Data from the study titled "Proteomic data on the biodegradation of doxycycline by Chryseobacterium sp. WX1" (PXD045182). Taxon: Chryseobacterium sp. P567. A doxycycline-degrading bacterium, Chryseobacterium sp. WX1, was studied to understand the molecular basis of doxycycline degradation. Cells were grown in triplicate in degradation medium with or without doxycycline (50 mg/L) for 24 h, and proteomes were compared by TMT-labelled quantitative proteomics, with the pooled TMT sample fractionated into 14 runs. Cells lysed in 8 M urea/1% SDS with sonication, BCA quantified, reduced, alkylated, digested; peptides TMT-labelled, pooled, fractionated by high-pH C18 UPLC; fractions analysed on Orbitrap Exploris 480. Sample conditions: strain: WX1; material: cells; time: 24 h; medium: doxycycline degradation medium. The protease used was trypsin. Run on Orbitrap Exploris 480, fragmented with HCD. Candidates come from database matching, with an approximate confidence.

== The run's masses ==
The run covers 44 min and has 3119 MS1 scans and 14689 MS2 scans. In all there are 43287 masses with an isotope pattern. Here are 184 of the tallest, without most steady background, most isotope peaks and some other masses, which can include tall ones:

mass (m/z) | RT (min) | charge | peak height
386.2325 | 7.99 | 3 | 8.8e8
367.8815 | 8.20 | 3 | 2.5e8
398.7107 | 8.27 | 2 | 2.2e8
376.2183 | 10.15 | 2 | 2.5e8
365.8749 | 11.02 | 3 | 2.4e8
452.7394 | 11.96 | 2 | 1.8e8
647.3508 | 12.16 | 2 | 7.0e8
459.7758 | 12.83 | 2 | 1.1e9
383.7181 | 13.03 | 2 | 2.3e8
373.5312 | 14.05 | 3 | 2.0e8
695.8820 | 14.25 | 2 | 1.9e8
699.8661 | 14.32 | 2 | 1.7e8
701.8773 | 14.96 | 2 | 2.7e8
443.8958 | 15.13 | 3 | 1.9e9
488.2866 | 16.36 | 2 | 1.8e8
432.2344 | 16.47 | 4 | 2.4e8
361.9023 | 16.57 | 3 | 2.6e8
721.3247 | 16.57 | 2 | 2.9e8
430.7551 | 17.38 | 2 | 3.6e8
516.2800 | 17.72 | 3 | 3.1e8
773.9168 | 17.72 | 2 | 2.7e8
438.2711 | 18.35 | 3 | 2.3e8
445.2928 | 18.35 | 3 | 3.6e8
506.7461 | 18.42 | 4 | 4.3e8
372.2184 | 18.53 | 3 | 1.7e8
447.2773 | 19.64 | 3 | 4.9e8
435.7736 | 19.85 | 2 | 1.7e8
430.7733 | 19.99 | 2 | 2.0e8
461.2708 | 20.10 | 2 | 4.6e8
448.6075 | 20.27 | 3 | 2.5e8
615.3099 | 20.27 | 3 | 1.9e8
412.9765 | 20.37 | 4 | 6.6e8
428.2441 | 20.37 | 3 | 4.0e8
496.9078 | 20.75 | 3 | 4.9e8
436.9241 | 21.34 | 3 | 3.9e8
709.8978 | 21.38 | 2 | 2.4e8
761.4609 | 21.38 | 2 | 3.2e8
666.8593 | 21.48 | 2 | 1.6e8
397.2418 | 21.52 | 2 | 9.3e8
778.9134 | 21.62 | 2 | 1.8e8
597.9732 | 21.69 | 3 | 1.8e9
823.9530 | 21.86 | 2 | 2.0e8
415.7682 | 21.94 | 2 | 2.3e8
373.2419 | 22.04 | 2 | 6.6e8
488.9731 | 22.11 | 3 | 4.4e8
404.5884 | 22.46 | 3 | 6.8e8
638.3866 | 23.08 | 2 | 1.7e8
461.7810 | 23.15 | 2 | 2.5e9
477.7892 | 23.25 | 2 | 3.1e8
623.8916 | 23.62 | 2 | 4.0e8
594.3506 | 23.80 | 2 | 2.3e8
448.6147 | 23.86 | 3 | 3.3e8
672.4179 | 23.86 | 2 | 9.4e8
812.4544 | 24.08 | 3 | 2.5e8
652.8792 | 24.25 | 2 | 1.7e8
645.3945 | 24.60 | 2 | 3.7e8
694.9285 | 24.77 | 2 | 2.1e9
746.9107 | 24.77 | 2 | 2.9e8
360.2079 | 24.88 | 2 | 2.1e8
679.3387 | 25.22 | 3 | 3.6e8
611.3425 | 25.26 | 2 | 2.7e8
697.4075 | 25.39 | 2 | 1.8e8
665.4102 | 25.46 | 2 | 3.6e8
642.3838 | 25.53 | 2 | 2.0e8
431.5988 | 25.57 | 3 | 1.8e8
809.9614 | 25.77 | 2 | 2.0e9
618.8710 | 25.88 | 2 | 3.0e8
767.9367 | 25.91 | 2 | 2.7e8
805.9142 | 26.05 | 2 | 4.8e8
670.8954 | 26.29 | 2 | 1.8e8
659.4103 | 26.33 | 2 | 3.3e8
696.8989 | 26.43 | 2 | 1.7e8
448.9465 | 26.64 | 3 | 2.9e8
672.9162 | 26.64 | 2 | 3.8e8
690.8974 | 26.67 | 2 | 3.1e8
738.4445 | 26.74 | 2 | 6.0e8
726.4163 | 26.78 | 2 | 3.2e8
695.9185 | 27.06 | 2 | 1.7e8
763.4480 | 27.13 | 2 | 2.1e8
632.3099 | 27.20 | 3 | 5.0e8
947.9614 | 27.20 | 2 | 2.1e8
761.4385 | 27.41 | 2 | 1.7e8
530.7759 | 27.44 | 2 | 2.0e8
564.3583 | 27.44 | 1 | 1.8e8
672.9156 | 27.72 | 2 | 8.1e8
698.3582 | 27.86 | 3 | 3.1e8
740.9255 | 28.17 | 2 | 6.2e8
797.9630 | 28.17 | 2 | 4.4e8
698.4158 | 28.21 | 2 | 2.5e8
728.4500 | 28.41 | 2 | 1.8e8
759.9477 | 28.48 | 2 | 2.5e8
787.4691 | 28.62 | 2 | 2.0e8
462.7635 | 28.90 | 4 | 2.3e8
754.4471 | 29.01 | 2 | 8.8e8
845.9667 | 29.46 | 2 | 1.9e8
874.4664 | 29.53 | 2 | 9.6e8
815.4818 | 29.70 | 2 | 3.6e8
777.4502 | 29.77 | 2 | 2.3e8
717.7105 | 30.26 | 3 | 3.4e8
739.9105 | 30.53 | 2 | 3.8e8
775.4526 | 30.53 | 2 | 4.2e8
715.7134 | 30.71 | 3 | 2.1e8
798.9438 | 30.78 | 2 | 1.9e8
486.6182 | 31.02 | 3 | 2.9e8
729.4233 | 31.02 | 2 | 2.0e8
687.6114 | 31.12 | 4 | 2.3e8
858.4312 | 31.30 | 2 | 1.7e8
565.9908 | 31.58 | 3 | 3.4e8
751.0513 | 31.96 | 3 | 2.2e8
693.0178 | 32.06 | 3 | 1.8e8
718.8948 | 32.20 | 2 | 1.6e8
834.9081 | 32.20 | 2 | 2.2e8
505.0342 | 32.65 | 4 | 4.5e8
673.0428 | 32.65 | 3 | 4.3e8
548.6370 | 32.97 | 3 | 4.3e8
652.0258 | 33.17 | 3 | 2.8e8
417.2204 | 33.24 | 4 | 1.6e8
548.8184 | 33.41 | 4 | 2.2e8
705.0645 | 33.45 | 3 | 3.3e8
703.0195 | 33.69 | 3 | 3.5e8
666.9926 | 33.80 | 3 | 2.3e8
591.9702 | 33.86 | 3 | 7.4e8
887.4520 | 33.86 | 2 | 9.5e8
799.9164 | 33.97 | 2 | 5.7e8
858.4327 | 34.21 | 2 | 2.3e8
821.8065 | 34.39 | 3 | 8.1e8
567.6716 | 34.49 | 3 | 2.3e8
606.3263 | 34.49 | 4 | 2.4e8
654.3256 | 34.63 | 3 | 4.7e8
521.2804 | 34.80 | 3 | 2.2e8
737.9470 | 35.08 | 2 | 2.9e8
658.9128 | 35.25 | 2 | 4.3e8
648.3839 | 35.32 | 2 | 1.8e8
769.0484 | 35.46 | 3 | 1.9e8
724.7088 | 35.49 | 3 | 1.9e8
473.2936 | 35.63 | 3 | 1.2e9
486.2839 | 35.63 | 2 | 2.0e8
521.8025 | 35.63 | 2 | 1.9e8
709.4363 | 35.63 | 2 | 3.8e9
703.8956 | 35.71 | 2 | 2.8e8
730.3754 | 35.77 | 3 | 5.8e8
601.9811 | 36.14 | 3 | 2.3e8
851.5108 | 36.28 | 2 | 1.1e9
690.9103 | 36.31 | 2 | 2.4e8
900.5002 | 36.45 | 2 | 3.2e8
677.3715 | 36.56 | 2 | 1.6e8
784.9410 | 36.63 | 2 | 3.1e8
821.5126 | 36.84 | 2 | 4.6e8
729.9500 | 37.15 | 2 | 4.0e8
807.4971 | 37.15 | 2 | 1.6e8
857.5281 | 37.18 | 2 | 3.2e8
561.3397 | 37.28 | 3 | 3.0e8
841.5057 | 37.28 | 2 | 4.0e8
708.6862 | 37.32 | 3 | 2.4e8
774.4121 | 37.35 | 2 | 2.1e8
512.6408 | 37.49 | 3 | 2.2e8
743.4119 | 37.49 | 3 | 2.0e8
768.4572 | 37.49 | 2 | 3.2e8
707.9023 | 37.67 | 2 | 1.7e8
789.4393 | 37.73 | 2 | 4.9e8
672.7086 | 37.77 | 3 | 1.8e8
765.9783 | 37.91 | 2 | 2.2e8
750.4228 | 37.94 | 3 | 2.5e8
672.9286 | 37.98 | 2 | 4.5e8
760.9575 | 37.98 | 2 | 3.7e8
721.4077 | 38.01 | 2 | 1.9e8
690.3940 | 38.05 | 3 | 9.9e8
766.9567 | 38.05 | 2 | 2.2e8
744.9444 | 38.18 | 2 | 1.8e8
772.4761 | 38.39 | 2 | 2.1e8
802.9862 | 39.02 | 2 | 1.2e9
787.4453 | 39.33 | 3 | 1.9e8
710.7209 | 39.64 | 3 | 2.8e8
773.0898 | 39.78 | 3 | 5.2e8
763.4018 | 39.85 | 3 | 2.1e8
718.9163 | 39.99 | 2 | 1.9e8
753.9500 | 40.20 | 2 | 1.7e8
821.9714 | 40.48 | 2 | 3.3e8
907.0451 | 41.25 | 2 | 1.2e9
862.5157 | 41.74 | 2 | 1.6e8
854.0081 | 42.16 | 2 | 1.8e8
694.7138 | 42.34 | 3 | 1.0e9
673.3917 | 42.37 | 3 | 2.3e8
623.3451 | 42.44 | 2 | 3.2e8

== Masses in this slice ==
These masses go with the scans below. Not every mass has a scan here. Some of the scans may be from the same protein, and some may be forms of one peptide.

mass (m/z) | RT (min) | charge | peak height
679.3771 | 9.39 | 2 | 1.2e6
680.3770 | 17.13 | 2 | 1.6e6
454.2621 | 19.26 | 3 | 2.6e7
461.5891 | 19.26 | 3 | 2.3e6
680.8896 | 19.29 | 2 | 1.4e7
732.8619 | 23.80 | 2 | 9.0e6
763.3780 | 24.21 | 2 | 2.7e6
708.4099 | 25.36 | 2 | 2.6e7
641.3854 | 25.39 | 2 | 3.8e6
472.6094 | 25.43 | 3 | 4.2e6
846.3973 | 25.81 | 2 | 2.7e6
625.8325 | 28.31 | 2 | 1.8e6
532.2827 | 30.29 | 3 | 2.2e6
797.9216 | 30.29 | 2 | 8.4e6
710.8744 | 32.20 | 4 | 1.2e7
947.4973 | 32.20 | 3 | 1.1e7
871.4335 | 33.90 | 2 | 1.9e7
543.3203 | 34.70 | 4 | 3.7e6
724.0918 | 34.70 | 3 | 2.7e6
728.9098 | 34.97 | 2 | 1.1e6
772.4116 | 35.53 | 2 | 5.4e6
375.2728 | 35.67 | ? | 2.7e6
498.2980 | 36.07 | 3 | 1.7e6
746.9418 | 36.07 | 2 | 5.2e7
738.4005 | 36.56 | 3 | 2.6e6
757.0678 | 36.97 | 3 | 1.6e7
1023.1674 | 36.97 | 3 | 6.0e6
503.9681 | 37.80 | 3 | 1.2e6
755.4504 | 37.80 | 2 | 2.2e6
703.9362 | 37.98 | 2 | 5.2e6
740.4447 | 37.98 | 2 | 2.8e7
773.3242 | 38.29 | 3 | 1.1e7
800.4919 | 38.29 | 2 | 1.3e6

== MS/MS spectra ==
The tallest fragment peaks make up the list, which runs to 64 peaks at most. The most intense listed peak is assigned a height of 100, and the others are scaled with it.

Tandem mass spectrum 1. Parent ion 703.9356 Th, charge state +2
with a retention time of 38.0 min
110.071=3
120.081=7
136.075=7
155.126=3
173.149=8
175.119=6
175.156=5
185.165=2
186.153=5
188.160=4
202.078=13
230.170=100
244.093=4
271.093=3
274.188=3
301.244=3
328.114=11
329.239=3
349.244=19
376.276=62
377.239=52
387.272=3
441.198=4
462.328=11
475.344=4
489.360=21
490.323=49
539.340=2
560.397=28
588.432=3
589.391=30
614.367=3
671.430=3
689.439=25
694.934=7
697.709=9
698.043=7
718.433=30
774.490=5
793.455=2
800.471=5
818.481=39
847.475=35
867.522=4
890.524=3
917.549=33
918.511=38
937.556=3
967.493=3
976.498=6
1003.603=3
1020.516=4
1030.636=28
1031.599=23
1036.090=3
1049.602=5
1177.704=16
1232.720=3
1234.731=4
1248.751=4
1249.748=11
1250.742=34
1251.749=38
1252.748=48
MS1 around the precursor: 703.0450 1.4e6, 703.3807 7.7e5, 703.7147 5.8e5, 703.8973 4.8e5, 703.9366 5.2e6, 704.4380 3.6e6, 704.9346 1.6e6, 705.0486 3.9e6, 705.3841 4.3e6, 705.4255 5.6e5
Best match: (+229.16)-FLVEEALK(+229.16)
Confidence: 0.65
Other candidates: (+229.16)-FVLEEALK(+229.16), probability 0.10
These differ by one swap of neighbours.
Ion assignments under the best match: {"y1": 376.28, "y2": 489.36, "y3": 560.40, "y4": 689.44, "y5": 818.48, "y6": 917.55, "y7": 1030.64, "b1": 377.24, "b2": 490.32, "b3": 589.39, "b4": 718.43, "b5": 847.48, "b6": 918.51, "b7": 1031.60, "y4-H2O": 671.43, "y5-H2O": 800.47, "a1": 349.24, "a2": 462.33, "a6": 890.52, "a7": 1003.60, "precursor-H2O²⁺": 694.93, "F immonium": 120.08, "cleaved tag": 230.17}

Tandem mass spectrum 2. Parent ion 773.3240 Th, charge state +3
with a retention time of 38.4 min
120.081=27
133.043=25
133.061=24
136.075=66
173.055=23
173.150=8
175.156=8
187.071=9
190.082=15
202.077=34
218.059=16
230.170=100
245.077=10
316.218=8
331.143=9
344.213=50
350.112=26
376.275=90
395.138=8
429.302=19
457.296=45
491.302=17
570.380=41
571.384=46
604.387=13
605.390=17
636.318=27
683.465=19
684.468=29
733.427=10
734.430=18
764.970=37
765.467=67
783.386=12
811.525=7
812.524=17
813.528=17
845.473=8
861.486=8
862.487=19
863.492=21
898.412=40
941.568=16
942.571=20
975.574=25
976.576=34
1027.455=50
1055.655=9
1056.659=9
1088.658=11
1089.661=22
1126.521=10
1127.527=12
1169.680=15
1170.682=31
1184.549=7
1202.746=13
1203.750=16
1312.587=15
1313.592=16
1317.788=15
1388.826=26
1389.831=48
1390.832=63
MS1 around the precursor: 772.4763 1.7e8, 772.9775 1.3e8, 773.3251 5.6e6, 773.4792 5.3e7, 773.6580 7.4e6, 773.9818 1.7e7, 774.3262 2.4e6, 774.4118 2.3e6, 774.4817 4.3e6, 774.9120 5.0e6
Best match: (+229.16)-YNEFDEVGEYYC(+57.02)AVC(+57.02)GN
Confidence: 0.98
Other candidates: none close
Source protein: peptide-methionine (R)-S-oxide reductase (msrB, A0A411DRI3, Chryseobacterium indologenes)
Ion assignments: {"y1": 133.06, "y2": 190.08, "y3": 350.11, "b3": 636.32, "b4": 783.39, "b5": 898.41, "b6": 1027.46, "b7": 1126.52, "b9": 1312.59, "y2-NH3": 173.06, "int C(+57.02)AV": 331.14, "int YC(+57.02)A": 395.14, "F immonium": 120.08, "C(cam) immonium": 133.04, "Y immonium": 136.08, "cleaved tag": 230.17, "b7+i": 1127.53, "b9+i": 1313.59}

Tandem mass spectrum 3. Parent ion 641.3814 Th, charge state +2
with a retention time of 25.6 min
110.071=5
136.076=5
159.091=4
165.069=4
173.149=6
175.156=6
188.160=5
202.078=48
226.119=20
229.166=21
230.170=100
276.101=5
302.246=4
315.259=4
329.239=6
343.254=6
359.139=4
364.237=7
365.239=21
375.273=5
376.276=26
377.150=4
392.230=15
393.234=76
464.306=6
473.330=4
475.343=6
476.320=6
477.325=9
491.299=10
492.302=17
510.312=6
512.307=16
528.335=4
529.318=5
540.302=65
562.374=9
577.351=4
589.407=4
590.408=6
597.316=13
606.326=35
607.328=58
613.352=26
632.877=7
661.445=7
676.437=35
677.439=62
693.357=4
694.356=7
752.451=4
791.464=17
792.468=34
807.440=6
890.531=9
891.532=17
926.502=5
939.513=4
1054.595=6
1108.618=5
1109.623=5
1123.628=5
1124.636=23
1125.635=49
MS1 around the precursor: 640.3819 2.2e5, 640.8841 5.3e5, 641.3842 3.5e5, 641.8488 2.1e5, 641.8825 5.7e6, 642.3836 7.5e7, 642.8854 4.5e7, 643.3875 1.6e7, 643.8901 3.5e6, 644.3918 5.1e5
Best match: no reliable match

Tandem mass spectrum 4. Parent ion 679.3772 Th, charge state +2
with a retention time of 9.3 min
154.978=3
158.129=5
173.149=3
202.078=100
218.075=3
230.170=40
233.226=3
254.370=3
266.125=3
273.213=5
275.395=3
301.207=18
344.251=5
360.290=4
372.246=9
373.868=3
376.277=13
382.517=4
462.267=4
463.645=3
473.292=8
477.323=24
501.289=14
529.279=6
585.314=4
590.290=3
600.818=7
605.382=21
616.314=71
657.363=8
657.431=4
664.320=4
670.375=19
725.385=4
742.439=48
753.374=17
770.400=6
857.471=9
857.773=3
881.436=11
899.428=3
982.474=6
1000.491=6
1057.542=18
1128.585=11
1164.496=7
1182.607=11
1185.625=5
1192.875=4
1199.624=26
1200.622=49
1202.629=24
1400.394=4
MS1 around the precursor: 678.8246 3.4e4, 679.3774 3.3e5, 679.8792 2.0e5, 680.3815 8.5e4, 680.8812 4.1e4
Best match: (+229.16)-AAEDHQTK(+229.16)
Confidence: 0.99
Other candidates: none close
Source protein: UDP-N-acetylglucosamine--N-acetylmuramyl-(pentapeptide) pyrophosphoryl-undecaprenol N-acetylglucosamine transferase (murG, A0AAD0YXQ0, Chryseobacterium indologenes)
Ion assignments: {"y1": 376.28, "y2": 477.32, "y3": 605.38, "y4": 742.44, "y5": 857.47, "y7": 1057.54, "y7²⁺": 529.28, "b1": 301.21, "b2": 372.25, "b3": 501.29, "b4": 616.31, "b5": 753.37, "b6": 881.44, "b7": 982.47, "a1": 273.21, "a2": 344.25, "a3": 473.29, "precursor-H2O²⁺": 670.38, "int HQ": 266.13, "cleaved tag": 230.17}

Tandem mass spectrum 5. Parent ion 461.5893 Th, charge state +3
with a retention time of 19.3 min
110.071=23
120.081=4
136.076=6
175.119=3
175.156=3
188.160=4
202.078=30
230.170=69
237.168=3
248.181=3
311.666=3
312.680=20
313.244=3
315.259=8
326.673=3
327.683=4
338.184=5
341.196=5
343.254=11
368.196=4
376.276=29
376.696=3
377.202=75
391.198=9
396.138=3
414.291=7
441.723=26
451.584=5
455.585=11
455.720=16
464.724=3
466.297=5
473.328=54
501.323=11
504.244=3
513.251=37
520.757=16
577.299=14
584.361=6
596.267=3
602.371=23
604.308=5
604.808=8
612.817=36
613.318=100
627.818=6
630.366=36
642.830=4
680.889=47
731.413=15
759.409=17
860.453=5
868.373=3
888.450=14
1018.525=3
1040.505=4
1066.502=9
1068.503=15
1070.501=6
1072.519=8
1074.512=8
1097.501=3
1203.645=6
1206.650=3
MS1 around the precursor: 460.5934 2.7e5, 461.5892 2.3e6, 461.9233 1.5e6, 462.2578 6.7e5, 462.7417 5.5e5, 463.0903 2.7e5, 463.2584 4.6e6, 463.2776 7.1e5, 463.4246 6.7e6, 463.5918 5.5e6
Best match: (+229.16)-IASEEEPK(+229.16) with a sodium ion in place of a proton (+21.982 Da) (unlocalised)
Confidence: 0.90
Other candidates: none close
Source protein: Decarboxylase (AOB46_17755, A0A0N0IUN8, Chryseobacterium indologenes)
Ion assignments: {"y1": 376.28, "y2": 473.33, "y2²⁺": 237.17, "y3²⁺": 312.68, "y4²⁺": 377.20, "y5²⁺": 441.72, "y7": 1040.51, "y7²⁺": 520.76, "b1": 343.25, "b2": 414.29, "b3": 501.32, "b4": 630.37, "b5": 759.41, "y4-H2O²⁺": 368.20, "a1": 315.26, "a4": 602.37, "a5": 731.41, "precursor-H2O³⁺": 455.59, "cleaved tag": 230.17}

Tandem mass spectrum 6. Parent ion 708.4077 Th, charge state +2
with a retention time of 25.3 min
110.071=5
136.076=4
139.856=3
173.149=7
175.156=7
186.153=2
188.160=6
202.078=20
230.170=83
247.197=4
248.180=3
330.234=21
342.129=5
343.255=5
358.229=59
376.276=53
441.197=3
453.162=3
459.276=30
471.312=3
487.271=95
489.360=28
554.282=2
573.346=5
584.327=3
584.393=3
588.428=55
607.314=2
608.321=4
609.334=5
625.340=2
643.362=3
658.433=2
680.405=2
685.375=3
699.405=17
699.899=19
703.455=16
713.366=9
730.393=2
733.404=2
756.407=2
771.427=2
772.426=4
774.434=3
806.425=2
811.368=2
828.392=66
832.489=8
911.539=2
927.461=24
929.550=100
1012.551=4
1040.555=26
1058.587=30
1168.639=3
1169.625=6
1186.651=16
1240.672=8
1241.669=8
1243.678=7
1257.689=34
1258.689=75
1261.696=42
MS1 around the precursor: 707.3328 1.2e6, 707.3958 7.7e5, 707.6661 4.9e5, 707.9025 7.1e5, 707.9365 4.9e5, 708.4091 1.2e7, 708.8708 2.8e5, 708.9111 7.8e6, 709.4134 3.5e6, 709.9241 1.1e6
Best match: (+229.16)-QEPEDVLK(+229.16)
Confidence: 0.99
Other candidates: none close
Source protein: a variant or close relative of Decarboxylase (AOB46_17755, A0A0N0IUN8, Chryseobacterium indologenes)
Ion assignments: {"y1": 376.28, "y2": 489.36, "y3": 588.43, "y4": 703.46, "y6": 929.55, "y7": 1058.59, "b1": 358.23, "b2": 487.27, "b3": 584.33, "b4": 713.37, "b5": 828.39, "b6": 927.46, "b7": 1040.56, "y6-H2O": 911.54, "b5-NH3": 811.37, "a1": 330.23, "a2": 459.28, "a4": 685.38, "a7": 1012.55, "precursor-H2O²⁺": 699.41, "precursor-NH3²⁺": 699.90, "int PED": 342.13, "int PEDV": 441.20, "int PEDVL": 554.28, "cleaved tag": 230.17}

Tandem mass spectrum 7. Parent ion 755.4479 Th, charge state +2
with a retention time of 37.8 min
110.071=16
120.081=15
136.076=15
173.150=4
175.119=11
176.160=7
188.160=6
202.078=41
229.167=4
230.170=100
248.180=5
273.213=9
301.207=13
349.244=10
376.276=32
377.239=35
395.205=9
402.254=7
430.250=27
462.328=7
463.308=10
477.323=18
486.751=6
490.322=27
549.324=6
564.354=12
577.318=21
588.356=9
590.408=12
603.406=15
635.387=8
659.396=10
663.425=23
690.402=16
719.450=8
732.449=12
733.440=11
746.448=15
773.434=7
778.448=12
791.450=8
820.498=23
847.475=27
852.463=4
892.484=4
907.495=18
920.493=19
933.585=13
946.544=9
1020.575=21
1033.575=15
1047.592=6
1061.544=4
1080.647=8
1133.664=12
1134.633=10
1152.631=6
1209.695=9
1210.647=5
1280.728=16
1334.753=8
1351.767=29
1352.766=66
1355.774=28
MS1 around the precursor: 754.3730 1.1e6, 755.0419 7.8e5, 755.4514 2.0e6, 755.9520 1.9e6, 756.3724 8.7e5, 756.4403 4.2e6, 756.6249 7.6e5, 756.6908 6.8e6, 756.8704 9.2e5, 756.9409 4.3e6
Best match: (+229.16)-AEFLTEITK(+229.16)
Confidence: 0.99
Other candidates: none close
Source protein: glutaryl-CoA dehydrogenase (ETF) (EU348_21360, A0A411DTB2, Chryseobacterium indologenes)
Ion assignments: {"y1": 376.28, "y2": 477.32, "y3": 590.41, "y4": 719.45, "y5": 820.50, "y6": 933.59, "y7": 1080.65, "y8": 1209.70, "b1": 301.21, "b2": 430.25, "b3": 577.32, "b4": 690.40, "b5": 791.45, "b6": 920.49, "b7": 1033.58, "b8": 1134.63, "b5-H2O": 773.43, "a1": 273.21, "a2": 402.25, "a3": 549.32, "precursor-H2O²⁺": 746.45, "F immonium": 120.08, "cleaved tag": 230.17}

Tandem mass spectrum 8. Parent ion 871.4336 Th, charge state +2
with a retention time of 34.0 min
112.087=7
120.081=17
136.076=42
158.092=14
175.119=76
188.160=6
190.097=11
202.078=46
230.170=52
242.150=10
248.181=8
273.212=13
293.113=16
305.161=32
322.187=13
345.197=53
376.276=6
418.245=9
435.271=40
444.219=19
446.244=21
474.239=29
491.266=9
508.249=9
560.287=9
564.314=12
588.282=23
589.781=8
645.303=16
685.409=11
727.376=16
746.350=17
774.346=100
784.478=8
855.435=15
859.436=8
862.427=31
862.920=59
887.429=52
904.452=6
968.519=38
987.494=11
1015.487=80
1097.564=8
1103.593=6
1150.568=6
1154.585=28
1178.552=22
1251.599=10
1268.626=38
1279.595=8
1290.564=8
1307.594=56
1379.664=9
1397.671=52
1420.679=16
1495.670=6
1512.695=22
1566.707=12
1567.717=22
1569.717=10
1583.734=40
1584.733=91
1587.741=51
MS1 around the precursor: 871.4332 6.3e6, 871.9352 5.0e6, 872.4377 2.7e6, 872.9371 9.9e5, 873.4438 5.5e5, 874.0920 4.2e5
Best match: (+229.16)-DENGELQYEIFR
Confidence: 0.99
Other candidates: none close
Source protein: Decarboxylase (AOB46_17755, A0A0N0IUN8, Chryseobacterium indologenes)
Ion assignments: {"y1": 175.12, "y2": 322.19, "y3": 435.27, "y4": 564.31, "y5": 727.38, "y6": 855.44, "y7": 968.52, "y8": 1097.56, "y9": 1154.59, "y10": 1268.63, "y11": 1397.67, "b1": 345.20, "b2": 474.24, "b3": 588.28, "b4": 645.30, "b5": 774.35, "b6": 887.43, "b7": 1015.49, "b8": 1178.55, "b9": 1307.59, "b10": 1420.68, "y1-NH3": 158.09, "y2-NH3": 305.16, "y3-NH3": 418.25, "y10-NH3": 1251.60, "y11-H2O": 1379.66, "b9-NH3": 1290.56, "a2": 446.24, "a3": 560.29, "a5": 746.35, "a6": 859.44, "a7": 987.49, "a9": 1279.60, "precursor-H2O²⁺": 862.43, "precursor-NH3²⁺": 862.92, "int LQ": 242.15, "int YE": 293.11, "R-NH3 immonium": 112.09, "F immonium": 120.08, "Y immonium": 136.08, "cleaved tag": 230.17}

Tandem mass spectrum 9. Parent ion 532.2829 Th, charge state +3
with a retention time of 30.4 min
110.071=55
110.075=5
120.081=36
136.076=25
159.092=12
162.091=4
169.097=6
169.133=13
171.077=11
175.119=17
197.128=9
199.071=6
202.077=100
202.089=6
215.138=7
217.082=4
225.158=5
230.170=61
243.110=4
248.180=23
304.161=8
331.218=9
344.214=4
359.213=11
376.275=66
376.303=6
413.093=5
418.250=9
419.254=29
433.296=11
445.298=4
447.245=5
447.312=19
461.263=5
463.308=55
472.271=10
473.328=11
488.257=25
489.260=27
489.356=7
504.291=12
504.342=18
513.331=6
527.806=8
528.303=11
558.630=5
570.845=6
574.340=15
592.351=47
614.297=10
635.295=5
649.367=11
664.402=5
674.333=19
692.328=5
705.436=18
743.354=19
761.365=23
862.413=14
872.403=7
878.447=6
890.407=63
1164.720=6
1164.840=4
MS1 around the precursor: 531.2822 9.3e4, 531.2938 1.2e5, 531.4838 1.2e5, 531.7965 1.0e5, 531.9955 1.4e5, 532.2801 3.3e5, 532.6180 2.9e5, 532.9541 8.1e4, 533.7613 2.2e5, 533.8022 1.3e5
Best match: (+229.16)-EEWSEIESK(+229.16)
Confidence: 0.99
Other candidates: none close
Source protein: AAA family ATPase (EU348_05970, A0A411DK85, Chryseobacterium indologenes)
Ion assignments: {"y1": 376.28, "y2": 463.31, "y3": 592.35, "y4": 705.44, "y6²⁺": 461.26, "b1": 359.21, "b2": 488.26, "b3": 674.33, "b4": 761.37, "b5": 890.41, "y2-H2O": 445.30, "y3-H2O": 574.34, "y4-H2O²⁺": 344.21, "b4-H2O": 743.35, "b5-H2O": 872.40, "a1": 331.22, "a5": 862.41, "W immonium": 159.09, "cleaved tag": 230.17}

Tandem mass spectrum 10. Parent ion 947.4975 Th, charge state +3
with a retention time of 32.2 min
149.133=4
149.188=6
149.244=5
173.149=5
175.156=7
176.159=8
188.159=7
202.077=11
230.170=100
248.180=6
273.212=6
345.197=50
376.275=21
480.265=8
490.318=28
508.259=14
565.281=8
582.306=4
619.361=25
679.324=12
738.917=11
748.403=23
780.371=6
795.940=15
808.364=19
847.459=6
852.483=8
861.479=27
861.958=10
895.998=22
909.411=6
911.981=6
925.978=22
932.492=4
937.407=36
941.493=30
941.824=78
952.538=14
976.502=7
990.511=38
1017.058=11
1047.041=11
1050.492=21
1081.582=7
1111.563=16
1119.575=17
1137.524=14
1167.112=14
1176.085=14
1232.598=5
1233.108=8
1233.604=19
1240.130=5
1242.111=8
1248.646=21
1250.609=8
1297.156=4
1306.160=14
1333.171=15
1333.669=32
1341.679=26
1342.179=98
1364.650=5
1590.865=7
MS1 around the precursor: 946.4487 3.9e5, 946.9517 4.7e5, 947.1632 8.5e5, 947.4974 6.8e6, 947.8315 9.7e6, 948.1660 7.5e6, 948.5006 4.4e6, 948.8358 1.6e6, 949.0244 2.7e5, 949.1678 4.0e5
Best match: (+229.16)-DYGNEEISINK(+229.16)EELEENK(+229.16)
Confidence: 0.99
Other candidates: none close
Source protein: DNA translocase FtsK (EU348_22085, A0A411DTH7, Chryseobacterium indologenes)
Ion assignments: {"y1": 376.28, "y2": 490.32, "y3": 619.36, "y4": 748.40, "y5": 861.48, "y7": 1119.58, "y8²⁺": 738.92, "y9": 1590.87, "y9²⁺": 795.94, "y10²⁺": 852.48, "y11²⁺": 896.00, "y12²⁺": 952.54, "y13²⁺": 1017.06, "y14²⁺": 1081.58, "y16²⁺": 1167.11, "y17²⁺": 1248.65, "b1": 345.20, "b2": 508.26, "b3": 565.28, "b4": 679.32, "b5": 808.36, "b6": 937.41, "b7": 1050.49, "b8": 1137.52, "b9": 1250.61, "b10": 1364.65, "b12²⁺": 925.98, "b14²⁺": 1047.04, "b15²⁺": 1111.56, "b16²⁺": 1176.09, "b17²⁺": 1233.11, "y17-NH3²⁺": 1240.13, "b9-H2O": 1232.60, "a2": 480.27, "a5": 780.37, "a6": 909.41, "precursor-H2O³⁺": 941.49, "precursor-NH3³⁺": 941.82, "cleaved tag": 230.17, "b17²⁺+i": 1233.60}

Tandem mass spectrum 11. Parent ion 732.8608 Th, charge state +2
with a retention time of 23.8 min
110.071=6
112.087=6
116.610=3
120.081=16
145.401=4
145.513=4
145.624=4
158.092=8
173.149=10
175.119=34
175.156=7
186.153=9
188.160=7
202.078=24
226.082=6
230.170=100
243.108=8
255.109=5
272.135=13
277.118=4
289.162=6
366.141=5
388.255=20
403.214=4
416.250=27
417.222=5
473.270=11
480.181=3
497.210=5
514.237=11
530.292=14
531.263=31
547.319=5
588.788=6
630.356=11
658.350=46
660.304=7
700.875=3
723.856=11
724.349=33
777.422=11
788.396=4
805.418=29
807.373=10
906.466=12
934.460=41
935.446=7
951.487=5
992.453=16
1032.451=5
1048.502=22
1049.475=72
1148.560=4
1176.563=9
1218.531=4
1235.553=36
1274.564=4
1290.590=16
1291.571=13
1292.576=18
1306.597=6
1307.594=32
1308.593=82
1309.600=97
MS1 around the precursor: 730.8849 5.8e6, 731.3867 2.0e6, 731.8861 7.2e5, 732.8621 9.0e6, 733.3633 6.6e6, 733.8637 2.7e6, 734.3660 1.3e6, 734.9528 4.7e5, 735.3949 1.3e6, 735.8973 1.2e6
Best match: (+229.16)-WGGQFENQNR
Confidence: 0.99
Other candidates: none close
Source protein: Efflux RND transporter permease subunit (EU348_05800, A0A411DK41, Chryseobacterium indologenes)
Ion assignments: {"y1": 175.12, "y2": 289.16, "y3": 417.22, "y4": 531.26, "y5": 660.30, "y6": 807.37, "y8": 992.45, "y9": 1049.48, "b1": 416.25, "b2": 473.27, "b3": 530.29, "b4": 658.35, "b5": 805.42, "b6": 934.46, "b7": 1048.50, "b8": 1176.56, "y1-NH3": 158.09, "y2-NH3": 272.14, "y4-NH3": 514.24, "y9-NH3": 1032.45, "b5-NH3": 788.40, "a1": 388.26, "a4": 630.36, "a5": 777.42, "a6": 906.47, "a8": 1148.56, "precursor-H2O²⁺": 723.86, "precursor-NH3²⁺": 724.35, "int NQ": 243.11, "int FE": 277.12, "R-NH3 immonium": 112.09, "F immonium": 120.08, "cleaved tag": 230.17}

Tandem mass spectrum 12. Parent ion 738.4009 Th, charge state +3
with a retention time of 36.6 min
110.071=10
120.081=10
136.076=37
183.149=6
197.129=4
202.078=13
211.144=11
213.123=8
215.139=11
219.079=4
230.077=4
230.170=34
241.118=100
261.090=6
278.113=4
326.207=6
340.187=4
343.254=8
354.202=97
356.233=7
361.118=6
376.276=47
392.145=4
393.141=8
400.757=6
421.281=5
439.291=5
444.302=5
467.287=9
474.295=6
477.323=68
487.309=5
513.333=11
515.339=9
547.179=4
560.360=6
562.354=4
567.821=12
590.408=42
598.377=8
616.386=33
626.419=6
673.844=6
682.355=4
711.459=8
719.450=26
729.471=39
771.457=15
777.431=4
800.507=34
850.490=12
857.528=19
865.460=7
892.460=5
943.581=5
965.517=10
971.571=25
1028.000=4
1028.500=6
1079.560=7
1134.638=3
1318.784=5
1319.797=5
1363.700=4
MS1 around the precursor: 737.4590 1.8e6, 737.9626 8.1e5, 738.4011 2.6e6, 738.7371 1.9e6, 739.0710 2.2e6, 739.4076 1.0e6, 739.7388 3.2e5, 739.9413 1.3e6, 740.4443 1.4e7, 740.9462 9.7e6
Best match: (+229.16)-LTATLAGNYNDMEITK(+229.16)
Confidence: 0.99
Other candidates: none close
Source protein: TonB-dependent receptor (EU348_13775, A0A411DPA5, Chryseobacterium indologenes)
Ion assignments: {"y1": 376.28, "y2": 477.32, "y3": 590.41, "y4": 719.45, "y5": 850.49, "y6": 965.52, "y7": 1079.56, "b1": 343.25, "b2": 444.30, "b3": 515.34, "b4": 616.39, "b5": 729.47, "b6": 800.51, "b7": 857.53, "b8": 971.57, "b9": 1134.64, "b11": 1363.70, "b4-H2O": 598.38, "b5-H2O": 711.46, "a8": 943.58, "int TL-H2O": 197.13, "int TL": 215.14, "int ND": 230.08, "int ME": 261.09, "int NY": 278.11, "int NDM": 361.12, "int YND": 393.14, "Y immonium": 136.08, "cleaved tag": 230.17}

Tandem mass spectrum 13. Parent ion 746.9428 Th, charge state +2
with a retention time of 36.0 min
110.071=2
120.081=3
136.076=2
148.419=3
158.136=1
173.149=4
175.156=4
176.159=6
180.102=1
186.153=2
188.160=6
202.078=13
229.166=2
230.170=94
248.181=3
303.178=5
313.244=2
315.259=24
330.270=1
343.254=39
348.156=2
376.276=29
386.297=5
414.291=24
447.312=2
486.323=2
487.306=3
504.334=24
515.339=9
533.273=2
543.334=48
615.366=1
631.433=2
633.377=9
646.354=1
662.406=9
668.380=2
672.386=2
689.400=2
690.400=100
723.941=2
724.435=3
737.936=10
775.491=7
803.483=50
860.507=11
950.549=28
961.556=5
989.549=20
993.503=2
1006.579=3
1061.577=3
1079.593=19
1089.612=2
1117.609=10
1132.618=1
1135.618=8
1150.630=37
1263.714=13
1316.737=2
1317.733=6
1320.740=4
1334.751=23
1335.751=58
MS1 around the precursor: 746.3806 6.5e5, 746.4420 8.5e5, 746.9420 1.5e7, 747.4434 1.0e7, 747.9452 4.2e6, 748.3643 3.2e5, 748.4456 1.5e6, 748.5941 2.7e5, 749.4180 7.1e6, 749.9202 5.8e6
Best match: (+229.16)-LAEFIGEQK(+229.16)
Confidence: 0.99
Other candidates: none close
Source protein: DNA translocase FtsK (EU348_22085, A0A411DTH7, Chryseobacterium indologenes)
Ion assignments: {"y1": 376.28, "y2": 504.33, "y3": 633.38, "y6": 950.55, "y7": 1079.59, "y8": 1150.63, "b1": 343.25, "b2": 414.29, "b3": 543.33, "b4": 690.40, "b5": 803.48, "b6": 860.51, "b7": 989.55, "b8": 1117.61, "y2-H2O": 486.32, "y2-NH3": 487.31, "y3-H2O": 615.37, "y7-H2O": 1061.58, "y8-H2O": 1132.62, "b4-H2O": 672.39, "a1": 315.26, "a2": 386.30, "a3": 515.34, "a4": 662.41, "a5": 775.49, "a7": 961.56, "a8": 1089.61, "precursor-H2O²⁺": 737.94, "int AEF": 348.16, "F immonium": 120.08, "cleaved tag": 230.17}

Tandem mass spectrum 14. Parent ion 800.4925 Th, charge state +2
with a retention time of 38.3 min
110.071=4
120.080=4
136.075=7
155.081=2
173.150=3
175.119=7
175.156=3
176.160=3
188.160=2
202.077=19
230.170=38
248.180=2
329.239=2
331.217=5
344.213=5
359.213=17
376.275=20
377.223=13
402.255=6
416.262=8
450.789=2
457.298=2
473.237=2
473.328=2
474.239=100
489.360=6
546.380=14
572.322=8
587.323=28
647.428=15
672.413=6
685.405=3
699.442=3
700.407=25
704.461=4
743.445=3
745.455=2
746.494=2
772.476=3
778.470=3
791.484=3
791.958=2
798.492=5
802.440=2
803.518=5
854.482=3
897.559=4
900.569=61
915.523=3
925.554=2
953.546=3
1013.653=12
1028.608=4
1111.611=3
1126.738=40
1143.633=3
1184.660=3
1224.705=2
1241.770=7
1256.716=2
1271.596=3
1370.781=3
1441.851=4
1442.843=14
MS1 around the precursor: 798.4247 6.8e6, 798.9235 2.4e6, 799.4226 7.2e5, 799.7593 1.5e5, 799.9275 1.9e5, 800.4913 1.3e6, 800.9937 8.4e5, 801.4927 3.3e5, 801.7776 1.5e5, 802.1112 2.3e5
Best match: (+229.16)-EN(+0.98)LLPGVTGLK(+229.16)
Confidence: 0.99
Other candidates: none close
Source protein: glutaryl-CoA dehydrogenase (ETF) (EU348_21360, A0A411DTB2, Chryseobacterium indologenes)
Ion assignments: {"y1": 376.28, "y2": 489.36, "y3": 546.38, "y4": 647.43, "y5": 746.49, "y6": 803.52, "y7": 900.57, "y7²⁺": 450.79, "y8": 1013.65, "y9": 1126.74, "y10": 1241.77, "b1": 359.21, "b2": 474.24, "b3": 587.32, "b4": 700.41, "b6": 854.48, "b7": 953.55, "b9": 1111.61, "b10": 1224.71, "a1": 331.22, "a4": 672.41, "a7": 925.55, "precursor-H2O²⁺": 791.48, "int PG": 155.08, "cleaved tag": 230.17}

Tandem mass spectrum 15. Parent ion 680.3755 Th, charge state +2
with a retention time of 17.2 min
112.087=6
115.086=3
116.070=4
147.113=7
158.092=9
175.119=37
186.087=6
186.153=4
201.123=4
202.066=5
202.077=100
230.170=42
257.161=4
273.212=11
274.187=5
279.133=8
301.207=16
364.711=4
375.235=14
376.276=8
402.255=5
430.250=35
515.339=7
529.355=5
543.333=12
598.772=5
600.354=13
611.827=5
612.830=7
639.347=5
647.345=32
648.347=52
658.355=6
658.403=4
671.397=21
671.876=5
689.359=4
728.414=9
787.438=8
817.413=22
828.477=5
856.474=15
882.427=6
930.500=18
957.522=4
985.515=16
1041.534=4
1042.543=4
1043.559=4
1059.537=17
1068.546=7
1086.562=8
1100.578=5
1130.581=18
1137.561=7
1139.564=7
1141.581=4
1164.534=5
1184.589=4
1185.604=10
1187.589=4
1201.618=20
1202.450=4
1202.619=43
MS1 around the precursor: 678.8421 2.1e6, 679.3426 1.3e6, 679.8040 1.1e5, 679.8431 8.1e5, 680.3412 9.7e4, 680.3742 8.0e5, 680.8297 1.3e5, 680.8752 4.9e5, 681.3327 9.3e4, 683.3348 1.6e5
Best match: (+229.16)-AEIGAGQETVR
Confidence: 0.99
Other candidates: none close
Source protein: TonB-dependent receptor (EG352_21410, A0A5R9PLA4, Chryseobacterium indologenes)
Ion assignments: {"y1": 175.12, "y2": 274.19, "y3": 375.24, "y6": 689.36, "y8": 817.41, "y9": 930.50, "y10": 1059.54, "b1": 301.21, "b2": 430.25, "b3": 543.33, "b4": 600.35, "b5": 671.40, "b6": 728.41, "b7": 856.47, "b8": 985.52, "b9": 1086.56, "y1-NH3": 158.09, "y2-NH3": 257.16, "y10-H2O": 1041.53, "b9-H2O": 1068.55, "a1": 273.21, "a2": 402.26, "a3": 515.34, "a7": 828.48, "a8": 957.52, "int GAG": 186.09, "R-NH3 immonium": 112.09, "cleaved tag": 230.17, "y10-H2O+i": 1042.54}

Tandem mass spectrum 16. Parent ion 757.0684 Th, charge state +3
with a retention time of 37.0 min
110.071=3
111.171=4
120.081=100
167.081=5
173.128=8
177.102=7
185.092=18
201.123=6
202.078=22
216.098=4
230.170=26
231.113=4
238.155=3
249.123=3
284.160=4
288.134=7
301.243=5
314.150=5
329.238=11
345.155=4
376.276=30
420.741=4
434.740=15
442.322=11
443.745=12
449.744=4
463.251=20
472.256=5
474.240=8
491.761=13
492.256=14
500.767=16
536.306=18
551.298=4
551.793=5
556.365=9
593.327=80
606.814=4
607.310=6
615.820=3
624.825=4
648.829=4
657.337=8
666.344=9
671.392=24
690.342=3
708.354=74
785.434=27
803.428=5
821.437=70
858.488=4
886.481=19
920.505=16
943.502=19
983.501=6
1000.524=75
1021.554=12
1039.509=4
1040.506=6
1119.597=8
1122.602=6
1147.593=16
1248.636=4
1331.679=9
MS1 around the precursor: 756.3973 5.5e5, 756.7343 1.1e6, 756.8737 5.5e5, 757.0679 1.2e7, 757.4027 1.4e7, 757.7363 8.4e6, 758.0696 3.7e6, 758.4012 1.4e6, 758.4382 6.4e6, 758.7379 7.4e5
Best match: (+229.16)-VINDNTGGFTTVLDGC(+57.02)K(+229.16)
Confidence: 0.99
Other candidates: none close
Source protein: Polyketide cyclase (EU348_11415, A0A411DN15, Chryseobacterium indologenes)
Ion assignments: {"y1": 376.28, "y2": 536.31, "y3": 593.33, "y4": 708.35, "y5": 821.44, "y6": 920.51, "y7": 1021.55, "y8": 1122.60, "b1": 329.24, "b2": 442.32, "b3": 556.37, "b4": 671.39, "b5": 785.43, "b6": 886.48, "b7": 943.50, "b8": 1000.52, "b9": 1147.59, "b10": 1248.64, "y4-H2O": 690.34, "y5-H2O": 803.43, "b8-NH3": 983.50, "b11-H2O": 1331.68, "a1": 301.24, "a6": 858.49, "a9": 1119.60, "int TV-CO": 173.13, "int TV": 201.12, "int NT": 216.10, "int FT-H2O": 231.11, "int FT": 249.12, "F immonium": 120.08, "cleaved tag": 230.17}

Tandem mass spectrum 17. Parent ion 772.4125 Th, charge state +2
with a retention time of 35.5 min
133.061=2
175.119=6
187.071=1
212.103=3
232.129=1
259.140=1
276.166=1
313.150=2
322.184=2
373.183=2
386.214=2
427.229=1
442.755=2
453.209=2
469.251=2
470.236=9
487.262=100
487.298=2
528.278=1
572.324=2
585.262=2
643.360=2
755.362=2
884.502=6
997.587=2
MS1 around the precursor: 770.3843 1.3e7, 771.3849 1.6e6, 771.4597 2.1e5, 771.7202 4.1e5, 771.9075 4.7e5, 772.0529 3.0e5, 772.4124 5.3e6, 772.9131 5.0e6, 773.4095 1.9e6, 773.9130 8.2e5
Best match: (+229.16)-DINAQLLEGEVN
Confidence: 0.90
Other candidates: none close
Source protein: Gamma carbonic anhydrase family protein (EU348_05980, A0A411DK69, Chryseobacterium indologenes)
Ion assignments: {"y1": 133.06, "y2": 232.13, "b3": 572.32, "b4": 643.36, "b6": 884.50, "b7": 997.59}

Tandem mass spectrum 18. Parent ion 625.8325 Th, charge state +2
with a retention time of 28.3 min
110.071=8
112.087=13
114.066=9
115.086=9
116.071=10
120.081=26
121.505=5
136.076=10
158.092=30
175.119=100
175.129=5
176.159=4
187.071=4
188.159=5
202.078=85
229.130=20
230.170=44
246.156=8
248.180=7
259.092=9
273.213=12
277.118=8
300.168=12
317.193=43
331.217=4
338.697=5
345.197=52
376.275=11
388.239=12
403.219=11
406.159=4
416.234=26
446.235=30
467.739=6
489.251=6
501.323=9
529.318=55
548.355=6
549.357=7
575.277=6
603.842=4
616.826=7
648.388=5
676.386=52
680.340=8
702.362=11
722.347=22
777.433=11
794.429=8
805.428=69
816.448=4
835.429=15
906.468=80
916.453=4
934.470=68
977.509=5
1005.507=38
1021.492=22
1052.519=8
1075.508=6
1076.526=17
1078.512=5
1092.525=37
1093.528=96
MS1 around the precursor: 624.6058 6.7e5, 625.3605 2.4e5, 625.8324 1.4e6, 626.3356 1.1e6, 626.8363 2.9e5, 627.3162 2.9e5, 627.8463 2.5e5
Best match: (+229.16)-DALFEEAAR
Confidence: 0.99
Other candidates: none close
Source protein: DNA translocase FtsK (EU348_22085, A0A411DTH7, Chryseobacterium indologenes)
Ion assignments: {"y1": 175.12, "y2": 246.16, "y3": 317.19, "y4": 446.24, "y5": 575.28, "y6": 722.35, "y7": 835.43, "y8": 906.47, "b1": 345.20, "b2": 416.23, "b3": 529.32, "b4": 676.39, "b5": 805.43, "b6": 934.47, "b7": 1005.51, "y1-NH3": 158.09, "y2-NH3": 229.13, "y3-NH3": 300.17, "b6-H2O": 916.45, "a2": 388.24, "a3": 501.32, "a4": 648.39, "a5": 777.43, "a7": 977.51, "precursor-H2O²⁺": 616.83, "int EE": 259.09, "int FE": 277.12, "int FEE": 406.16, "R-NH3 immonium": 112.09, "F immonium": 120.08, "cleaved tag": 230.17}

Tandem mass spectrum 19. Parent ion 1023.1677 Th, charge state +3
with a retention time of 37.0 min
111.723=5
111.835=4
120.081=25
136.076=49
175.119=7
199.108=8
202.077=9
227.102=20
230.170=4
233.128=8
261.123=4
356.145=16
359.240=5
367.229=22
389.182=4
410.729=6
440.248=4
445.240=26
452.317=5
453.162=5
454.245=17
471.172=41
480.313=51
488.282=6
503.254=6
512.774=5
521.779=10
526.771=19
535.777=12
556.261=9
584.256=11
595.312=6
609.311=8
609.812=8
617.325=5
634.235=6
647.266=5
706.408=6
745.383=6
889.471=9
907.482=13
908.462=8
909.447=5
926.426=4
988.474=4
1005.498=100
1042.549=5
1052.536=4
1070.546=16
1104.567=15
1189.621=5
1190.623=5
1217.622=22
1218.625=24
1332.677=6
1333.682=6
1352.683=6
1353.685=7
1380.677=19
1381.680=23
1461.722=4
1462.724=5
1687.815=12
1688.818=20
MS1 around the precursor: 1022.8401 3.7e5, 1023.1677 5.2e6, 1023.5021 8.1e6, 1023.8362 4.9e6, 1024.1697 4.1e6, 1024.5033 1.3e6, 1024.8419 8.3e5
Best match: (+229.16)-HIPEGGSYFYPEEDLVPYQEEIAR
Confidence: 0.99
Other candidates: none close
Source protein: Erythromycin biosynthesis protein CIII-like C-terminal domain-containing protein (EU348_06900, A0A411DKM4, Chryseobacterium indologenes)
Ion assignments: {"y1": 175.12, "y3": 359.24, "y4": 488.28, "y5": 617.33, "y6": 745.38, "y8": 1005.50, "y8²⁺": 503.25, "y9": 1104.57, "y11": 1332.68, "y12": 1461.72, "y14": 1687.82, "b1": 367.23, "b2": 480.31, "b4": 706.41, "b6²⁺": 410.73, "b7": 907.48, "b7²⁺": 454.25, "b8": 1070.55, "b8²⁺": 535.78, "b9": 1217.62, "b9²⁺": 609.31, "b10": 1380.68, "y8-NH3": 988.47, "b7-H2O": 889.47, "b7-H2O²⁺": 445.24, "b8-H2O": 1052.54, "b8-H2O²⁺": 526.77, "a2": 452.32, "a8": 1042.55, "a9": 1189.62, "a10": 1352.68, "int PE-CO": 199.11, "int PE": 227.10, "int YP-CO": 233.13, "int YP": 261.12, "int PEE": 356.15, "int PYQ": 389.18, "int PEED": 471.17, "int PEEDL": 584.26, "int PYQEE": 647.27, "F immonium": 120.08, "Y immonium": 136.08, "cleaved tag": 230.17, "b9²⁺+i": 609.81, "a9+i": 1190.62, "b9+i": 1218.63, "y11+i": 1333.68, "a10+i": 1353.69, "b10+i": 1381.68, "y12+i": 1462.72, "y14+i": 1688.82}

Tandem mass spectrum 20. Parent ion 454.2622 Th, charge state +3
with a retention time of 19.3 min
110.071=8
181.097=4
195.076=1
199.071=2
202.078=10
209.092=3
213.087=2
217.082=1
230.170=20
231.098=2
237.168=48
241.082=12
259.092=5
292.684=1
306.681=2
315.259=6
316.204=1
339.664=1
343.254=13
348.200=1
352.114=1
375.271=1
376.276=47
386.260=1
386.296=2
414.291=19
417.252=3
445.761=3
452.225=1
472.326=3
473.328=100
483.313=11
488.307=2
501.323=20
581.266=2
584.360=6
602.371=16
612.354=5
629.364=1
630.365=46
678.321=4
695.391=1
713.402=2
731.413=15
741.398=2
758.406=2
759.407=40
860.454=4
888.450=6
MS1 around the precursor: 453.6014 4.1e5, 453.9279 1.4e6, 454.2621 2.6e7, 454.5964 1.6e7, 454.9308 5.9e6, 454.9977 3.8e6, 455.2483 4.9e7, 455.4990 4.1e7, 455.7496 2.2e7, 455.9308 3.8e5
Against scan 5, this peptide measures about 21.98 Da lighter. Recurring here: scan 5's b1, b2, b3, b4, b5, y1, y2 and y2²⁺.
Best match: (+229.16)-IASEEEPK(+229.16)
Confidence: 0.99
Other candidates: none close
Source protein: Decarboxylase (AOB46_17755, A0A0N0IUN8, Chryseobacterium indologenes)
Ion assignments: {"y1": 376.28, "y2": 473.33, "y2²⁺": 237.17, "y3": 602.37, "y4": 731.41, "y5": 860.45, "b1": 343.25, "b2": 414.29, "b3": 501.32, "b4": 630.37, "b5": 759.41, "b6": 888.45, "y3-H2O": 584.36, "y3-H2O²⁺": 292.68, "y4-H2O": 713.40, "b3-H2O": 483.31, "b4-H2O": 612.35, "b5-H2O": 741.40, "a1": 315.26, "a2": 386.30, "int SE-H2O": 199.07, "int SE": 217.08, "int EE-CO": 231.10, "int EE-H2O": 241.08, "int EE": 259.09, "cleaved tag": 230.17}

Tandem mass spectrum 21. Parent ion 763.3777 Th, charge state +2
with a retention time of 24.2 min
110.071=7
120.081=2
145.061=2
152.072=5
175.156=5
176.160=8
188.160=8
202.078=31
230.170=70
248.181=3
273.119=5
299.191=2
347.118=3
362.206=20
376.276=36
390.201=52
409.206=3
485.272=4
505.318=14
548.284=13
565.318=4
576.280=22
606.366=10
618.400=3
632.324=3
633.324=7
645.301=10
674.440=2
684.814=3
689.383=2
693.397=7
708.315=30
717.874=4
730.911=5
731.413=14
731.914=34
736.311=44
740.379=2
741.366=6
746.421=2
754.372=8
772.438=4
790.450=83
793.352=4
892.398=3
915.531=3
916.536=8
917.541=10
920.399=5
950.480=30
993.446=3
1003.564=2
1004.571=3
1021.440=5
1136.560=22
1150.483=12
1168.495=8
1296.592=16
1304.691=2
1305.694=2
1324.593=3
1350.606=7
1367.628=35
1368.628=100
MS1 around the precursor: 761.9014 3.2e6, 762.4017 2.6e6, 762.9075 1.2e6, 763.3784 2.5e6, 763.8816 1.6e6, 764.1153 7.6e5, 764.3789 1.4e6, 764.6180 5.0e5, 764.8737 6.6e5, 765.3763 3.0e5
Best match: (+229.16)-C(+57.02)WC(+57.02)PSTEK(+229.16)
Confidence: 0.99
Other candidates: none close
Source protein: Uncharacterized protein (CRDW_34070, A0ABM8KAF9, Chryseobacterium gambrini)
Ion assignments: {"y1": 376.28, "y2": 505.32, "y3": 606.37, "y4": 693.40, "y5": 790.45, "y6": 950.48, "y7": 1136.56, "b1": 390.20, "b2": 576.28, "b3": 736.31, "b5": 920.40, "b6": 1021.44, "b7": 1150.48, "y5-H2O": 772.44, "a1": 362.21, "a2": 548.28, "a3": 708.32, "a5": 892.40, "a6": 993.45, "precursor-H2O²⁺": 754.37, "int WC(+57.02)": 347.12, "cleaved tag": 230.17}

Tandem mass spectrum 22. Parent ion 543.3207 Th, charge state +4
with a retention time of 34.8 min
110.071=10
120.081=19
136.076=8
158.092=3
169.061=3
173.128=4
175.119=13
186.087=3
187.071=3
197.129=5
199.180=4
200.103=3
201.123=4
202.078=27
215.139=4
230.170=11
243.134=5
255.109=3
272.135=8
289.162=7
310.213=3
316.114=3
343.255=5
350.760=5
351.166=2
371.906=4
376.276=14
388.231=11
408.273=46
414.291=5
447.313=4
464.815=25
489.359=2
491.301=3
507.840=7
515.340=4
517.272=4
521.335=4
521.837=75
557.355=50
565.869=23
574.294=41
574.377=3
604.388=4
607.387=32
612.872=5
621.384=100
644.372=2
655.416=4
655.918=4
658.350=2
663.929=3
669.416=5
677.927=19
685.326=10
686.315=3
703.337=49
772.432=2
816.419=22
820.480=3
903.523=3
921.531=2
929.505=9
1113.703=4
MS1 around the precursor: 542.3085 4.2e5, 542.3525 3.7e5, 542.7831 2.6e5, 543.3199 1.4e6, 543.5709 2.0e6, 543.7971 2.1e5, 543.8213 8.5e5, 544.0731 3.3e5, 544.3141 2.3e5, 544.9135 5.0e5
Best match: (+229.16)-IK(+229.16)DINAQLLEGEVNR
Confidence: 0.99
Other candidates: none close
Source protein: Gamma carbonic anhydrase family protein (EU348_05980, A0A411DK69, Chryseobacterium indologenes)
Ion assignments: {"y1": 175.12, "y2": 289.16, "y3": 388.23, "y4": 517.27, "y5": 574.29, "y6": 703.34, "y7": 816.42, "y8": 929.51, "b1": 343.26, "b2²⁺": 350.76, "b3²⁺": 408.27, "b4²⁺": 464.82, "b5²⁺": 521.84, "b6": 1113.70, "b6²⁺": 557.36, "b7²⁺": 621.38, "b8²⁺": 677.93, "y1-NH3": 158.09, "y2-NH3": 272.14, "y6-H2O": 685.33, "y6-NH3": 686.32, "b7-NH3²⁺": 612.87, "b8-NH3²⁺": 669.42, "int EG-H2O": 169.06, "int NA": 186.09, "int EG": 187.07, "int AQ": 200.10, "int LE-CO": 215.14, "int LE": 243.13, "int EGE": 316.11, "cleaved tag": 230.17}

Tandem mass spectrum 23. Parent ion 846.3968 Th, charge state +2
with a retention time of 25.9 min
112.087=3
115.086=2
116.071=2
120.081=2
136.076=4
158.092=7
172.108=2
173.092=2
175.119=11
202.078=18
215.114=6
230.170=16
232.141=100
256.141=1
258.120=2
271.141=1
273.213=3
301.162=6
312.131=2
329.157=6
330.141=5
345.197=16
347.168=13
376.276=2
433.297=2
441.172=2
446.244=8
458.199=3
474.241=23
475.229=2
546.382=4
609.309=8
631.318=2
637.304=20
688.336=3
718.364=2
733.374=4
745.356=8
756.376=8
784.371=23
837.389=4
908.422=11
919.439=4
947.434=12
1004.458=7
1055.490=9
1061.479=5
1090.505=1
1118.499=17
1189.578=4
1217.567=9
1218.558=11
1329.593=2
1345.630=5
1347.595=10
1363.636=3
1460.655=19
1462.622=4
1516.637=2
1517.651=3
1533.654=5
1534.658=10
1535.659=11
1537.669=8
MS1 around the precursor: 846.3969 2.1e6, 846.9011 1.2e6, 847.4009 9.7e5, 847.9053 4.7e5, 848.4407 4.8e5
Best match: (+229.16)-DEYFYGGGVQN(+0.98)GR
Confidence: 0.99
Other candidates: none close
Source protein: DUF5110 domain-containing protein (EU348_04010, A0A411DJ92, Chryseobacterium indologenes)
Ion assignments: {"y1": 175.12, "y2": 232.14, "y3": 347.17, "y4": 475.23, "y6": 631.32, "y7": 688.34, "y8": 745.36, "y9": 908.42, "y10": 1055.49, "y11": 1218.56, "y12": 1347.60, "b1": 345.20, "b2": 474.24, "b3": 637.30, "b4": 784.37, "b5": 947.43, "b6": 1004.46, "b7": 1061.48, "b8": 1118.50, "b9": 1217.57, "b10": 1345.63, "b11": 1460.66, "y1-NH3": 158.09, "y2-NH3": 215.11, "y3-H2O": 329.16, "y3-NH3": 330.14, "y4-NH3": 458.20, "y12-H2O": 1329.59, "a2": 446.24, "a3": 609.31, "a4": 756.38, "a5": 919.44, "a8": 1090.51, "a9": 1189.58, "precursor-H2O²⁺": 837.39, "int GGGV": 271.14, "R-NH3 immonium": 112.09, "F immonium": 120.08, "Y immonium": 136.08, "cleaved tag": 230.17}

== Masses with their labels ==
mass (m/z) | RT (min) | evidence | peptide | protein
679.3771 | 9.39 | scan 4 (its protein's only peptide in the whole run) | (+229.16)-AAEDHQTK(+229.16) | murG (rests on one peptide)
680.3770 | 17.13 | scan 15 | (+229.16)-AEIGAGQETVR | TonB-dependent receptor (A0A5R9PLA4)
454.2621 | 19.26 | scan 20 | (+229.16)-IASEEEPK(+229.16) | Decarboxylase (A0A0N0IUN8)
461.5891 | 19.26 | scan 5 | (+229.16)-IASEEEPK(+229.16) plus a sodium ion in place of a proton (+21.982 Da), site not determined | Decarboxylase (A0A0N0IUN8)
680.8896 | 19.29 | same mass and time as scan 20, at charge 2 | (+229.16)-IASEEEPK(+229.16) | Decarboxylase (A0A0N0IUN8)
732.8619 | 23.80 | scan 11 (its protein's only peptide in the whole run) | (+229.16)-WGGQFENQNR | Efflux RND transporter permease subunit (A0A411DK41) (rests on one peptide)
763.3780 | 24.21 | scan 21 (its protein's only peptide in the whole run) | (+229.16)-C(+57.02)WC(+57.02)PSTEK(+229.16) | Uncharacterized protein (A0ABM8KAF9) (rests on one peptide)
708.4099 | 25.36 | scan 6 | (+229.16)-QEPEDVLK(+229.16) | a variant or close relative of Decarboxylase (A0A0N0IUN8)
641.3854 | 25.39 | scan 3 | unlabelled | -
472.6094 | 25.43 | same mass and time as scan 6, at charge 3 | (+229.16)-QEPEDVLK(+229.16) | a variant or close relative of Decarboxylase (A0A0N0IUN8)
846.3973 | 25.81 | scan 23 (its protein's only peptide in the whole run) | (+229.16)-DEYFYGGGVQN(+0.98)GR | DUF5110 domain-containing protein (A0A411DJ92) (rests on one peptide)
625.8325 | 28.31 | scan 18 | (+229.16)-DALFEEAAR | DNA translocase FtsK (A0A411DTH7)
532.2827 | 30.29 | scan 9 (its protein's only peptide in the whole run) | (+229.16)-EEWSEIESK(+229.16) | AAA family ATPase (A0A411DK85) (rests on one peptide)
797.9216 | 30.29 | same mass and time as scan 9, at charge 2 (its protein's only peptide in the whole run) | (+229.16)-EEWSEIESK(+229.16) | AAA family ATPase (A0A411DK85) (rests on one peptide)
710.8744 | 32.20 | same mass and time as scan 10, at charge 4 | (+229.16)-DYGNEEISINK(+229.16)EELEENK(+229.16) | DNA translocase FtsK (A0A411DTH7)
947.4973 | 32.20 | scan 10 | (+229.16)-DYGNEEISINK(+229.16)EELEENK(+229.16) | DNA translocase FtsK (A0A411DTH7)
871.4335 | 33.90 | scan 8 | (+229.16)-DENGELQYEIFR | Decarboxylase (A0A0N0IUN8)
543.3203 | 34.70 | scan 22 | (+229.16)-IK(+229.16)DINAQLLEGEVNR | Gamma carbonic anhydrase family protein (A0A411DK69)
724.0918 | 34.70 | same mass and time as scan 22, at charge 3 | (+229.16)-IK(+229.16)DINAQLLEGEVNR | Gamma carbonic anhydrase family protein (A0A411DK69)
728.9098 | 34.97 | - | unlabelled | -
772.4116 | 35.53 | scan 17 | (+229.16)-DINAQLLEGEVN | Gamma carbonic anhydrase family protein (A0A411DK69)
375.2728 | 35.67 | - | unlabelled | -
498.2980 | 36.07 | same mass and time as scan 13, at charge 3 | (+229.16)-LAEFIGEQK(+229.16) | DNA translocase FtsK (A0A411DTH7)
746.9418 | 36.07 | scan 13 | (+229.16)-LAEFIGEQK(+229.16) | DNA translocase FtsK (A0A411DTH7)
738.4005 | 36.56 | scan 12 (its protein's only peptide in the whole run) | (+229.16)-LTATLAGNYNDMEITK(+229.16) | TonB-dependent receptor (A0A411DPA5) (rests on one peptide)
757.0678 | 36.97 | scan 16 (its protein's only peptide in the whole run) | (+229.16)-VINDNTGGFTTVLDGC(+57.02)K(+229.16) | Polyketide cyclase (A0A411DN15) (rests on one peptide)
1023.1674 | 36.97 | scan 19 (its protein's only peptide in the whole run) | (+229.16)-HIPEGGSYFYPEEDLVPYQEEIAR | Erythromycin biosynthesis protein CIII-like C-terminal domain-containing protein (A0A411DKM4) (rests on one peptide)
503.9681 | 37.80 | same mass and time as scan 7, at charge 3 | (+229.16)-AEFLTEITK(+229.16) | glutaryl-CoA dehydrogenase (ETF) (A0A411DTB2)
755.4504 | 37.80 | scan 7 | (+229.16)-AEFLTEITK(+229.16) | glutaryl-CoA dehydrogenase (ETF) (A0A411DTB2)
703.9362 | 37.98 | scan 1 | (+229.16)-FLVEEALK(+229.16) (uncertain) | -
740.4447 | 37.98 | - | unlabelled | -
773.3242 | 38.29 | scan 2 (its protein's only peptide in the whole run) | (+229.16)-YNEFDEVGEYYC(+57.02)AVC(+57.02)GN | msrB (rests on one peptide)
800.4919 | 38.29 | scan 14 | (+229.16)-EN(+0.98)LLPGVTGLK(+229.16) | glutaryl-CoA dehydrogenase (ETF) (A0A411DTB2)

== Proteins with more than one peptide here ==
- Scans 5, 6, 8 and 20: 3 peptides of Decarboxylase (AOB46_17755, A0A0N0IUN8, Chryseobacterium indologenes) or of its close relatives.
- Scans 7 and 14: 2 peptides of glutaryl-CoA dehydrogenase (ETF) (EU348_21360, A0A411DTB2, Chryseobacterium indologenes). These scans cover residues 232-242 and 295-303 of its 392 residues.
- Scans 10, 13 and 18: 3 peptides of DNA translocase FtsK (EU348_22085, A0A411DTH7, Chryseobacterium indologenes). These scans cover residues 378-395, 749-757 and 786-794 of its 859 residues.
- Scans 17 and 22: 2 peptides of Gamma carbonic anhydrase family protein (EU348_05980, A0A411DK69, Chryseobacterium indologenes). These scans cover residues 143-157 of its 178 residues.